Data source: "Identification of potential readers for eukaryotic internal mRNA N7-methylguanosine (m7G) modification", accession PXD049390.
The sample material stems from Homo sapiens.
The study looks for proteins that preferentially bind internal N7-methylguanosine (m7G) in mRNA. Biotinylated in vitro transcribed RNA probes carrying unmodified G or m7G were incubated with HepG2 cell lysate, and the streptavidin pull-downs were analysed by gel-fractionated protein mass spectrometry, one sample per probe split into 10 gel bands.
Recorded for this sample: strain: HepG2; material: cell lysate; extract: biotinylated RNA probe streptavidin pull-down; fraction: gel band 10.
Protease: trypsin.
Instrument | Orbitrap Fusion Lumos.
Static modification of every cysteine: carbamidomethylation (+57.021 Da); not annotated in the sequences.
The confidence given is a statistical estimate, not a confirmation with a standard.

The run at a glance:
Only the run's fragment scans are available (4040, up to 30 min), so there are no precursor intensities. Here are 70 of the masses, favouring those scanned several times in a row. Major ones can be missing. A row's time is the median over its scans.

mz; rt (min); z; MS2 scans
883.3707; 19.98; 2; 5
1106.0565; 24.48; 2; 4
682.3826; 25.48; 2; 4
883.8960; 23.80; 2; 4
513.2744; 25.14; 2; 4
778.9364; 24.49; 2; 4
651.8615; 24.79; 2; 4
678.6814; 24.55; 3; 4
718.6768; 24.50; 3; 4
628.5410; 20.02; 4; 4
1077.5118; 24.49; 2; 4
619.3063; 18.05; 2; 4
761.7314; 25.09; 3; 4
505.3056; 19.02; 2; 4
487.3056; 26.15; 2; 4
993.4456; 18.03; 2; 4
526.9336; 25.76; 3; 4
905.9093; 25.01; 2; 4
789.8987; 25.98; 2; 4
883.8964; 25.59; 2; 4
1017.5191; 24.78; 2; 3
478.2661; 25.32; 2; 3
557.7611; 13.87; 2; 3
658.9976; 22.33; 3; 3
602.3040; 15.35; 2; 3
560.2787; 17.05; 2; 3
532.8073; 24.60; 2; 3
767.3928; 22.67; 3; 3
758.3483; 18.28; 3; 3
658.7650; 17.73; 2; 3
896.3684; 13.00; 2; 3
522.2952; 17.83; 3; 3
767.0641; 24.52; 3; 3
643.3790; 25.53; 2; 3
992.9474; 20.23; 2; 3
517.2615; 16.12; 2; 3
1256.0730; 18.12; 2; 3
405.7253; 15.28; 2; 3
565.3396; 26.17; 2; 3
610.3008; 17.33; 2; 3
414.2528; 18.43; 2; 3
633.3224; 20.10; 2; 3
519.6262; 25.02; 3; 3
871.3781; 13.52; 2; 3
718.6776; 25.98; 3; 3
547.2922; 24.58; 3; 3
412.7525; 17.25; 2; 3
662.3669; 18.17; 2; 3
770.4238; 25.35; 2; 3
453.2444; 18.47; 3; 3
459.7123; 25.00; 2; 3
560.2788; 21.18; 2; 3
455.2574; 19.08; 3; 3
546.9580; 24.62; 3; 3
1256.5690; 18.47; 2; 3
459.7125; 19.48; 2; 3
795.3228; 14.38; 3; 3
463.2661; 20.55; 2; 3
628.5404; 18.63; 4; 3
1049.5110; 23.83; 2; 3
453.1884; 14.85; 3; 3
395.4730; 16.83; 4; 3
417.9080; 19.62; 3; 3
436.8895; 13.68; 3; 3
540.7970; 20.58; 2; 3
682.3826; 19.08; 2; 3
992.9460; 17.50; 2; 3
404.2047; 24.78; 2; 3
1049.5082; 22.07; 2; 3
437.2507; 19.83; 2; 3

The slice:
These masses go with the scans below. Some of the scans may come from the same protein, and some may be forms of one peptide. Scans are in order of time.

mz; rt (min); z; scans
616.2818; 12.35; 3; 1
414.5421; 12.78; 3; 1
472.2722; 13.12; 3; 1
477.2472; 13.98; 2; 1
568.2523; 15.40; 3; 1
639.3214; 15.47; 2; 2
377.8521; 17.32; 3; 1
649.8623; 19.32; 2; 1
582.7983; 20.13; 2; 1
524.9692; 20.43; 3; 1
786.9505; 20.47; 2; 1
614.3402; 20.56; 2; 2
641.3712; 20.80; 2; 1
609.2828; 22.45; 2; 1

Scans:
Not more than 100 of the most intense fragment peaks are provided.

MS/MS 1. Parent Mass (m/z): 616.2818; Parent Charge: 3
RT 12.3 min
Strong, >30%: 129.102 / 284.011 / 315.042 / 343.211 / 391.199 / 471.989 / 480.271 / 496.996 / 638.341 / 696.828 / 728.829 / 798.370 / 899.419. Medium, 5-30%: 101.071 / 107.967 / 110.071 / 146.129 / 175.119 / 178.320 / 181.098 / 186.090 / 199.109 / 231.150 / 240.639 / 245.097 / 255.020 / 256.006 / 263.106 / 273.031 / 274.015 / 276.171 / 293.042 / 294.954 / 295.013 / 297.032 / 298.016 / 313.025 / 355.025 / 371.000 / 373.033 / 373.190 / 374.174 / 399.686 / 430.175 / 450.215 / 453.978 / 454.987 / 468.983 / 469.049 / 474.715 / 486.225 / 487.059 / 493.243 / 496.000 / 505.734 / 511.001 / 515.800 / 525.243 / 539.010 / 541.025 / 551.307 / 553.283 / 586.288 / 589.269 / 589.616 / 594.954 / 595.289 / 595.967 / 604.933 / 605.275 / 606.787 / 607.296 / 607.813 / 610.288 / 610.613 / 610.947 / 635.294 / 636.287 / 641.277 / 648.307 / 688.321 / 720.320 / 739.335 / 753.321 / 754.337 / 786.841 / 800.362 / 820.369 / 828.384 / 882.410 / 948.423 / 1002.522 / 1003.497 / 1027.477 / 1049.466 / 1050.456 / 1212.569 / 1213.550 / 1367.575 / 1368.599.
Matched peaks: y1 = 175.119, y3 = 343.211, y4 = 480.271, y4 2+ = 240.639, y5 = 551.307, y6 = 638.341, y7 = 798.370, y7 2+ = 399.686, y8 = 899.419, y8 2+ = 450.215, y9 = 1027.477, y11 = 1212.569, y11 2+ = 606.787, y13 2+ = 728.829, b2 = 276.171, b3 = 391.199, b5 = 635.294, b7 = 820.369, b8 = 948.423, b8 2+ = 474.715, b9 = 1049.466, b9 2+ = 525.243, b12 = 1367.575, y9-NH3 2+ = 505.734, y13-CH4SO 2+ = 696.828, y13-NH3 2+ = 720.320, b3-H2O = 373.190, b3-NH3 = 374.174, a5 = 607.296, p-CH4SO 3+ = 594.954, p-H2O 3+ = 610.288, p-NH3 3+ = 610.613, internal GQ = 186.090, internal PM(ox) = 245.097, internal FD = 263.106, internal PM(ox)GQ = 430.175, immonium Q = 101.071, immonium H = 110.071, p-CH4SO 3+ 13C = 595.289, p-NH3 3+ 13C = 610.947
Top hit: KFDPM(ox)GQQTCSAHPAR - high, 99%

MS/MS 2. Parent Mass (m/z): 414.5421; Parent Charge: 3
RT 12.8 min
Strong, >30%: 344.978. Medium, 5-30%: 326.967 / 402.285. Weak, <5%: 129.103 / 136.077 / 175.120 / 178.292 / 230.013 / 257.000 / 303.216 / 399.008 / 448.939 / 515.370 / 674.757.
Matched peaks: y1 = 175.120, y2 = 303.216, y3 = 402.285, y4 = 515.370, immonium Y = 136.077
Top hit: CKDCYLVKR - fairly high, 90%

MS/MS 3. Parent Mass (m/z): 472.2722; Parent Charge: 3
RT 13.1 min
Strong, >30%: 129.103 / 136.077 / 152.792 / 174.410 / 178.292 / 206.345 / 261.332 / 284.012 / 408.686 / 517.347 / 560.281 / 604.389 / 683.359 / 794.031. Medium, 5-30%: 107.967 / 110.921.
Matched peaks: y4 = 517.347, y5 = 604.389, y1-H2O = 129.103
Top hit: KTNPEIQSTLRK - low, 60%

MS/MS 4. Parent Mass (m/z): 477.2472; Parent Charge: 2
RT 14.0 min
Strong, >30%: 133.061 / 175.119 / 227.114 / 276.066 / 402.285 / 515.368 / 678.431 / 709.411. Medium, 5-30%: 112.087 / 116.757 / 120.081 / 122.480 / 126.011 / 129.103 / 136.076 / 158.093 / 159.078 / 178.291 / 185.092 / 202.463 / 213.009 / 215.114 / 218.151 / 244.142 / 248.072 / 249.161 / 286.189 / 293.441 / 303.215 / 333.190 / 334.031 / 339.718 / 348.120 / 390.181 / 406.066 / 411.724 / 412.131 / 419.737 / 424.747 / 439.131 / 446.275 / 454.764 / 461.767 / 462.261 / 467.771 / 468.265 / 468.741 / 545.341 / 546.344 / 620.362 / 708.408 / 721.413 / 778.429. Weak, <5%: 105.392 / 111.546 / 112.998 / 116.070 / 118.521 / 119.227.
Compared with scan 2, the neutral mass is about 288.12 Da lighter. Recurring here: that scan's y1, y2, y3 and y4.
Matched peaks: y1 = 175.119, y2 = 303.215, y3 = 402.285, y4 = 515.368, y5 = 678.431, y5 2+ = 339.718, y6 2+ = 419.737, b2 = 276.066, b3 = 439.131, y1-NH3 = 158.093, y2-NH3 = 286.189, a2 = 248.072, p-NH3 2+ = 468.741, immonium R-NH3 = 112.087, immonium Y = 136.076
Top hit: DCYLVKR - high, 99%

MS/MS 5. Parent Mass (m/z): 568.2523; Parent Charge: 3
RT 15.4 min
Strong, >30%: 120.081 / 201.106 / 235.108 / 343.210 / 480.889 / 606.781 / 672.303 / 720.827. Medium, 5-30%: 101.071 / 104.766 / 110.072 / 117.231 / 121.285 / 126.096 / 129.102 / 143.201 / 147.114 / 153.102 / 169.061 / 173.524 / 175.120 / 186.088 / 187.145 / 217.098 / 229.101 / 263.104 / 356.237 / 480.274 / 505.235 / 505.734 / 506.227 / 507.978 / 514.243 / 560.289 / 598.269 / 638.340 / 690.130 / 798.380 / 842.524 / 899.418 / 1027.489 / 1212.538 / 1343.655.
Compared with scan 1, the neutral mass is about 144.09 Da lighter. The peaks in common include scan 1's y1, y3, y4, y6, y8 and y11 2+.
Matched peaks: y1 = 175.120, y3 = 343.210, y4 = 480.274, y6 = 638.340, y8 = 899.418, y9 2+ = 514.243, y11 2+ = 606.781, y12 2+ = 672.303, y13 2+ = 720.827, y13 3+ = 480.889, b2 = 263.104, y9-H2O 2+ = 505.235, y9-NH3 2+ = 505.734, y11-NH3 2+ = 598.269, a2 = 235.108, internal GQ = 186.088, internal PM-CO = 201.106, internal PM = 229.101, immonium Q = 101.071, immonium H = 110.072, immonium F = 120.081
Top hit: FDPMGQQTCSAHPAR - high, 99%

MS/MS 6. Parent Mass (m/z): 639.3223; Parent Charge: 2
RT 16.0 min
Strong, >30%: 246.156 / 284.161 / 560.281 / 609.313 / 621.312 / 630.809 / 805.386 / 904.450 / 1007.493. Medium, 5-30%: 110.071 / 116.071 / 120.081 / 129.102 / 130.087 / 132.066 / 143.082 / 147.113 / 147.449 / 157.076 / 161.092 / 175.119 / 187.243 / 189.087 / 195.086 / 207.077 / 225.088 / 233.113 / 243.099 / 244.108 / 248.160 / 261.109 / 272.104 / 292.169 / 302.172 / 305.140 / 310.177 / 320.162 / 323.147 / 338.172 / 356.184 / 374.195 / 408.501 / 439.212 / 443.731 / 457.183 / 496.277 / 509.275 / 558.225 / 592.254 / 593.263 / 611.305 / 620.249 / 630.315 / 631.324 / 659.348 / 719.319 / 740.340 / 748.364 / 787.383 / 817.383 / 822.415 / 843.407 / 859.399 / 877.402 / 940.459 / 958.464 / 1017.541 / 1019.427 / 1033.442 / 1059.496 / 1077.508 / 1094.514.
Matched peaks: no assignments
Top hit: no reliable match

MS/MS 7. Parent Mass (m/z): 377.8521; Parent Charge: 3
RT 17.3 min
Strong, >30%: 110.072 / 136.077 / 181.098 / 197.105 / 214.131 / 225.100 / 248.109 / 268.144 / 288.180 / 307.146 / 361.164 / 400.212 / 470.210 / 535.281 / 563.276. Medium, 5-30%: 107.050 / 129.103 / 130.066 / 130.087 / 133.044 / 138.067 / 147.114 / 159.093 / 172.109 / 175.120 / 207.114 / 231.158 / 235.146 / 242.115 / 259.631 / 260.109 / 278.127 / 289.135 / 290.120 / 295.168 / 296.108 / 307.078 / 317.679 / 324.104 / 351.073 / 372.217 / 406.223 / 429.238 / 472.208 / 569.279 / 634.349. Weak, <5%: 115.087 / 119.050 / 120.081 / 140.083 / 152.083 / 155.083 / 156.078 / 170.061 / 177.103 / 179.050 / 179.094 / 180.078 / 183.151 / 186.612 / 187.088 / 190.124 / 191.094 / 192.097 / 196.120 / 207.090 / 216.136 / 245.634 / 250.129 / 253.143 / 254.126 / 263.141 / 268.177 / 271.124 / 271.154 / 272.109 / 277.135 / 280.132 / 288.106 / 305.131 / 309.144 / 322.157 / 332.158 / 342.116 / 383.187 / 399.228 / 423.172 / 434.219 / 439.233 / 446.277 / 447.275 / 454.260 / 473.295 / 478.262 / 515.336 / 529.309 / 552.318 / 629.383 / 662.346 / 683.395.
Matched peaks: y1 = 147.114, y2 = 307.146, y3 = 470.210, y4 = 569.279, b2 = 214.131, b3 = 400.212, b4 = 563.276, b5 = 662.346, y1-H2O = 129.103, y1-NH3 = 130.087, y2-H2O = 289.135, y2-NH3 = 290.120, b2-H2O = 196.120, b2-NH3 = 197.105, b3-NH3 = 383.187, b3-NH3 2+ = 192.097, a3 = 372.217, a4 = 535.281, a5 = 634.349, internal YV-CO = 235.146, internal YV = 263.141, internal YC-CO = 296.108, internal YC = 324.104, internal VYC = 423.172, immonium C(cam) = 133.044, immonium Y = 136.077, immonium W = 159.093
Top hit: GRWYVYCK - high, 99%

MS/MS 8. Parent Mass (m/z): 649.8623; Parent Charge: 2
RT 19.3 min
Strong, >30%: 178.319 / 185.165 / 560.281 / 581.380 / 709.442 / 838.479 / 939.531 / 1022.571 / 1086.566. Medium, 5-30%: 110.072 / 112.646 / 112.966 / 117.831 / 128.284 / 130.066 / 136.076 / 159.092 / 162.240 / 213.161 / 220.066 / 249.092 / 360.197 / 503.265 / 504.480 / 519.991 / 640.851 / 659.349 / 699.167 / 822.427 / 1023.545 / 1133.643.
Matched peaks: y5 = 581.380, y6 = 709.442, y7 = 838.479, y8 = 939.531, y9 = 1086.566, b2 = 213.161, b3 = 360.197, y9-CH4SO = 1022.571, a2 = 185.165, internal M(ox)T = 249.092
Top hit: VLM(ox)TQ(deam)QPRPVL - high, 98%

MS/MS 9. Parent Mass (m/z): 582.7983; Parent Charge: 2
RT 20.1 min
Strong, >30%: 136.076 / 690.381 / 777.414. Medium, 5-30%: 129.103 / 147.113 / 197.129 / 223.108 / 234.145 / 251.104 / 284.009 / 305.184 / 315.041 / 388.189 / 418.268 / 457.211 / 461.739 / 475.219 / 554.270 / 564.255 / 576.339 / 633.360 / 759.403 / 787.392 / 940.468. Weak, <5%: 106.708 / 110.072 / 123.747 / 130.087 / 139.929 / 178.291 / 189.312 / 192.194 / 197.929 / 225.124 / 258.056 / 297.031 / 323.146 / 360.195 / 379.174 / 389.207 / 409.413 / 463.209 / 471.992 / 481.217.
Matched peaks: y1 = 147.113, y6 = 633.360, y7 = 690.381, y8 = 777.414, y8 2+ = 389.207, b3 = 388.189, b4 = 475.219, y1-H2O = 129.103, y1-NH3 = 130.087, y8-H2O = 759.403, b4-H2O = 457.211, a3 = 360.195, immonium Y = 136.076
Top hit: (pyro)-QYLSGQGTSLK - fairly high, 85%

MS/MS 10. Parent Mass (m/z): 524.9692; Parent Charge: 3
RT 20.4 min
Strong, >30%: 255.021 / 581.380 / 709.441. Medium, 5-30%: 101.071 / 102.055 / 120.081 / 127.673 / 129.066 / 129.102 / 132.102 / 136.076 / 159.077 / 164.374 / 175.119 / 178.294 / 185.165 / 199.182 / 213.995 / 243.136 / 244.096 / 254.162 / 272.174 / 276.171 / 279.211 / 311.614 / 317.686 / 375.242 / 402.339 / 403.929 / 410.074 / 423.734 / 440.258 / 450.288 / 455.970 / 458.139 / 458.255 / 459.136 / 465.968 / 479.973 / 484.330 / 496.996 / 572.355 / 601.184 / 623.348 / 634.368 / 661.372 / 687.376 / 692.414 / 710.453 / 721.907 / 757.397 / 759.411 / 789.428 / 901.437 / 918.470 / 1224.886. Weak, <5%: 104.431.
Matched peaks: y1 = 132.102, y4 = 484.330, y5 = 581.380, y6 = 709.441, b2 = 276.171, b3 = 375.242, b10 2+ = 623.348, y6-NH3 = 692.414, b7-H2O 2+ = 423.734, internal PRPV = 450.288, immonium Q = 101.071, immonium F = 120.081
Top hit: FKVLM(ox)TQQPRPVL - high, 99%

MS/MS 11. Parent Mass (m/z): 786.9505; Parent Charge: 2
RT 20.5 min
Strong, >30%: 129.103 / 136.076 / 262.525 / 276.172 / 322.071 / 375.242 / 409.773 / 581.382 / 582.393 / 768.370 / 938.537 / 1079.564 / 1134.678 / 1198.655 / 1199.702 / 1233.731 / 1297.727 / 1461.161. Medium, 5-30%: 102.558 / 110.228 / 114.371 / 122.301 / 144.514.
The same neutral mass as scan 10, in a different charge state and at about the same time. Shared peaks include scan 10's b2, b3 and y5.
Matched peaks: y5 = 581.382, y8 = 938.537, y10 = 1198.655, y11 = 1297.727, b2 = 276.172, b3 = 375.242, y11-CH4SO = 1233.731
Top hit: FKVLM(ox)TQQPRPVL - fairly high, 90%

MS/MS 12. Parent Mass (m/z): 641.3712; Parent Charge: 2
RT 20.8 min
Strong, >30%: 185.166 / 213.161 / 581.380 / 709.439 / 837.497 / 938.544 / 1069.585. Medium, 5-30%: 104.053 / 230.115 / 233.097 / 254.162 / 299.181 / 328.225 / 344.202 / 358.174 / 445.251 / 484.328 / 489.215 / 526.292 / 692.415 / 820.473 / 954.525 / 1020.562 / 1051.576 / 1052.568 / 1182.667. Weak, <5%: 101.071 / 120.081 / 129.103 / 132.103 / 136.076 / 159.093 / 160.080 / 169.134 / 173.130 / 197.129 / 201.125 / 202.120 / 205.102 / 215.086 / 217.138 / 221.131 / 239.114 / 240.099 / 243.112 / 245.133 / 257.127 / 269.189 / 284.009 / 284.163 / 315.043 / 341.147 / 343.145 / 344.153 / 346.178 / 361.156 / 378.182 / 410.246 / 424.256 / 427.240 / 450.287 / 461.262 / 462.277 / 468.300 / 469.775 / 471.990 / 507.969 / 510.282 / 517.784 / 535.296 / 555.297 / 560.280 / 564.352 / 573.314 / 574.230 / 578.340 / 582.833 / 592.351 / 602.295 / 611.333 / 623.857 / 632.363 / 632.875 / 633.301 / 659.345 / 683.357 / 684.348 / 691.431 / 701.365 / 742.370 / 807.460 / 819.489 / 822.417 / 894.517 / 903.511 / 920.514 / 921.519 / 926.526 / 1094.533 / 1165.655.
Compared with scan 8, the neutral mass is about 16.98 Da lighter. Recurring here: scan 8's b2, y5 and y6. Moved by the same mass: scan 8's y9 to 1069.585.
Matched peaks: y1 = 132.103, y3 = 328.225, y4 = 484.328, y5 = 581.380, y6 = 709.439, y7 = 837.497, y8 = 938.544, y8 2+ = 469.775, y9 = 1069.585, y9 2+ = 535.296, y10 = 1182.667, b2 = 213.161, b3 = 344.202, b4 = 445.251, b5 = 573.314, b6 = 701.365, b8 = 954.525, b9 = 1051.576, b9 2+ = 526.292, y5-NH3 = 564.352, y6-NH3 = 692.415, y7-NH3 = 820.473, y8-NH3 = 921.519, y8-NH3 2+ = 461.262, y9-NH3 = 1052.568, y10-NH3 = 1165.655, y10-H2O 2+ = 582.833, b4-H2O = 427.240, b5-H2O = 555.297, b6-H2O = 683.357, b6-NH3 = 684.348, b9-NH3 2+ = 517.784, a2 = 185.166, a8 = 926.526, p-H2O 2+ = 632.363, internal PV-CO = 169.134, internal PV = 197.129, internal TQ-CO = 202.120, internal MT-CO = 205.102, internal MT-H2O = 215.086, internal LM-CO = 217.138, internal TQ = 230.115, internal MT = 233.097, internal LM = 245.133, internal PR = 254.162, internal QQ = 257.127, internal MTQ-H2O = 343.145, internal TQQ = 358.174, internal MTQ = 361.156, internal PRPV = 450.287, internal MTQQ = 489.215, internal QQPR = 510.282, immonium Q = 101.071, immonium M = 104.053
Top hit: VLMTQQPRPVL - high, 99%

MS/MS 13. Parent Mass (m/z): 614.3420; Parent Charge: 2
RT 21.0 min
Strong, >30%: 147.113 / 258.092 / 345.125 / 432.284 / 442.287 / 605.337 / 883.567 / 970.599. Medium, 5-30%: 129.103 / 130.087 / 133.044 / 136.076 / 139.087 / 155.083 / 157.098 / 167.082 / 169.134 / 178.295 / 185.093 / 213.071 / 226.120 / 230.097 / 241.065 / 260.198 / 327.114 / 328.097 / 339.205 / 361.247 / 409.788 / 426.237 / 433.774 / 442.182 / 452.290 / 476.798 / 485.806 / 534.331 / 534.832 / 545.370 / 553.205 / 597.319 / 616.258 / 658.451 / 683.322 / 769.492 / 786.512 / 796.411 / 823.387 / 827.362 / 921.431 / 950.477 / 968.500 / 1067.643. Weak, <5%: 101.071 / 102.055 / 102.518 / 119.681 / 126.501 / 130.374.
Matched peaks: y1 = 147.113, y2 = 260.198, y8 = 970.599, y8 2+ = 485.806, y9 = 1067.643, y9 2+ = 534.331, b2 = 258.092, b8 = 968.500, y1-H2O = 129.103, y1-NH3 = 130.087, y8-H2O 2+ = 476.798, b8-H2O = 950.477, a1 = 133.044, a2 = 230.097, p-H2O 2+ = 605.337, immonium E = 102.055
Top hit: CPLKDPKELK - fairly high, 90%

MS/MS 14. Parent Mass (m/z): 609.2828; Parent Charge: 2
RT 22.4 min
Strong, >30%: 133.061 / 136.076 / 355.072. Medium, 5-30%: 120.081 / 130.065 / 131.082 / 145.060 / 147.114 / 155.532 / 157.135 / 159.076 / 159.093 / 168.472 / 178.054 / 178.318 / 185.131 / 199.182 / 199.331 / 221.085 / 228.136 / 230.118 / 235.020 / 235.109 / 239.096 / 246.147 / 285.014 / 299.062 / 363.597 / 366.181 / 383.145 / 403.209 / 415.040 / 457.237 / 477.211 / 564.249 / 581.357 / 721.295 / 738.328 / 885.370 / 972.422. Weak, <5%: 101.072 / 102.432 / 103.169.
Matched peaks: y1 = 133.061, y2 = 246.147, b2 = 235.109, b4 = 477.211, b6 = 738.328, b8 = 972.422, y2-H2O = 228.136, b6-NH3 = 721.295, immonium Q = 101.072, immonium F = 120.081, immonium Y = 136.076
Top hit: FSNQFNYALN - high, 99%

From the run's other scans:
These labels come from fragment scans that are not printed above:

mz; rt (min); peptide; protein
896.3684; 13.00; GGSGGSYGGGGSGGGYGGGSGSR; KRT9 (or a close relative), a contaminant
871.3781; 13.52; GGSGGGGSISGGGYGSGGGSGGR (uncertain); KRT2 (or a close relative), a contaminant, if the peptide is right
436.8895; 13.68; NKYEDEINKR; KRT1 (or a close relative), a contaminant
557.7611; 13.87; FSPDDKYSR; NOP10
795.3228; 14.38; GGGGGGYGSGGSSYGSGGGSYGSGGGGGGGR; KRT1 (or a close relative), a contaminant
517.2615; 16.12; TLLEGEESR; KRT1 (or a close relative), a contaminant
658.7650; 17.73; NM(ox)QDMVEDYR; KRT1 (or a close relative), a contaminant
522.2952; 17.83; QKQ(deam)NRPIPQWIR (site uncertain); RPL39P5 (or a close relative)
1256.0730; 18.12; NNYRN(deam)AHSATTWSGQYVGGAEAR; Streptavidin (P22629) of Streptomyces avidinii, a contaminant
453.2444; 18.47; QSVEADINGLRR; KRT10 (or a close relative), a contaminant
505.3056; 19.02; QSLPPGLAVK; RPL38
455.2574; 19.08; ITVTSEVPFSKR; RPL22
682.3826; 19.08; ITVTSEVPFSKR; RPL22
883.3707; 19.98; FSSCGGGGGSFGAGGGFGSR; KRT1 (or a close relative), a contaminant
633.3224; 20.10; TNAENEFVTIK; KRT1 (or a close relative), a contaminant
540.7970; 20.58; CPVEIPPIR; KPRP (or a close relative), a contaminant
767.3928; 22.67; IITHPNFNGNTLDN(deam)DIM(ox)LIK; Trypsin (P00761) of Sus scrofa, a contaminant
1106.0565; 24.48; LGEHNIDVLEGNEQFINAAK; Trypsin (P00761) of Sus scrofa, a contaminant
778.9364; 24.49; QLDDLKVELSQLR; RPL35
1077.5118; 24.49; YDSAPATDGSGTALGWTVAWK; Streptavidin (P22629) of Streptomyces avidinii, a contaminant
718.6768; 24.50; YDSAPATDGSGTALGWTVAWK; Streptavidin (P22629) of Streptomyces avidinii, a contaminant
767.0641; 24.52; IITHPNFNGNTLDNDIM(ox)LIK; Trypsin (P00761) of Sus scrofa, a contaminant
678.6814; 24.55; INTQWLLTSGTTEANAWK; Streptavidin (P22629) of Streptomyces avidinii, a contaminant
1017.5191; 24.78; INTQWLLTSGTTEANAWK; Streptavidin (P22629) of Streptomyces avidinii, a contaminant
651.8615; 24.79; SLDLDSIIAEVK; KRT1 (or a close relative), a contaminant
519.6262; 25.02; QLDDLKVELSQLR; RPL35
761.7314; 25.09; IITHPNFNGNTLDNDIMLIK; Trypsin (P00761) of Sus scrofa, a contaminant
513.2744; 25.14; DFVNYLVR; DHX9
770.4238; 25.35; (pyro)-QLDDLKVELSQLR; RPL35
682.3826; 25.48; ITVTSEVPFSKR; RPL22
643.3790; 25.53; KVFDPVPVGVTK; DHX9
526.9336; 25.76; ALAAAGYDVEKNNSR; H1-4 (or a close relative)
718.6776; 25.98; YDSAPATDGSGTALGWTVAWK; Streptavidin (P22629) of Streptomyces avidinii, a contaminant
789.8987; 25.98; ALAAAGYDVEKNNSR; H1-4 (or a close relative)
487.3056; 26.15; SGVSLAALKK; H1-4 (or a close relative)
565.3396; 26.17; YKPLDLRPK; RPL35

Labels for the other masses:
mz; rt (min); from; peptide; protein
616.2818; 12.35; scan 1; KFDPM(ox)GQQTCSAHPAR; NOP10
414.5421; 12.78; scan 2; CKDCYLVKR; MRPL36
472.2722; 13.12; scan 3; KTNPEIQSTLRK (uncertain); CASP14, a contaminant, if the peptide is right
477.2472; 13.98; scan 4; DCYLVKR; MRPL36
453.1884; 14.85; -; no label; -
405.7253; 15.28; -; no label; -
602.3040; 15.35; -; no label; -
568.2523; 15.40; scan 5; FDPMGQQTCSAHPAR; NOP10
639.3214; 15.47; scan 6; no label; -
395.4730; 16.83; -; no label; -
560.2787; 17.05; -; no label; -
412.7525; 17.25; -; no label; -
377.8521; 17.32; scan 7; GRWYVYCK; MRPL36
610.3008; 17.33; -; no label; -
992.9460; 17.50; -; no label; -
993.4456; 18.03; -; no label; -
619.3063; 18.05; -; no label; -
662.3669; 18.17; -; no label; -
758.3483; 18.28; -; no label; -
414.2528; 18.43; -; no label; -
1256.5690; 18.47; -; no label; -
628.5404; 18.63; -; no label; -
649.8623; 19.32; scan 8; VLM(ox)TQ(deam)QPRPVL; NOP10
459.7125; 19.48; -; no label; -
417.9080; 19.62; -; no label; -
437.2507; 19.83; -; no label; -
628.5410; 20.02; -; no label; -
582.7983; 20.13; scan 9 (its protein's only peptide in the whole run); (pyro)-QYLSGQGTSLK; SIRPB2 (rests on one peptide)
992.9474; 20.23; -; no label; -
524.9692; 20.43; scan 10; FKVLM(ox)TQQPRPVL; NOP10
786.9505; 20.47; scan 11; FKVLM(ox)TQQPRPVL; NOP10
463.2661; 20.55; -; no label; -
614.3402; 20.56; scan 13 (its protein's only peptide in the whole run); CPLKDPKELK; PGBD2 (rests on one peptide)
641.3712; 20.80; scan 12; VLMTQQPRPVL; NOP10
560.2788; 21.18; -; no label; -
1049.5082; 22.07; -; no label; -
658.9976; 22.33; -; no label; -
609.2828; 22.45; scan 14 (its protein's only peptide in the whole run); FSNQFNYALN; UVSSA (rests on one peptide)
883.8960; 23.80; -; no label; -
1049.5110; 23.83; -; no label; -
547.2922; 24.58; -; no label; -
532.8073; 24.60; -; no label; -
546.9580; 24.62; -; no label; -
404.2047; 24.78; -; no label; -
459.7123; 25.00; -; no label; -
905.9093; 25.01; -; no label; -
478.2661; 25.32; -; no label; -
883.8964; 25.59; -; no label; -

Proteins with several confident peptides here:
- Scans 1, 5, 8, 10, 11 and 12: 4 peptides of H/ACA ribonucleoprotein complex subunit 3 (NOP10, Q9NPE3). These scans cover residues 19-34 and 52-64 of its 64 residues.
- Scans 2, 4 and 7: 3 peptides of Large ribosomal subunit protein bL36m (MRPL36, Q9P0J6). These scans cover residues 76-84 and 86-93 of its 103 residues.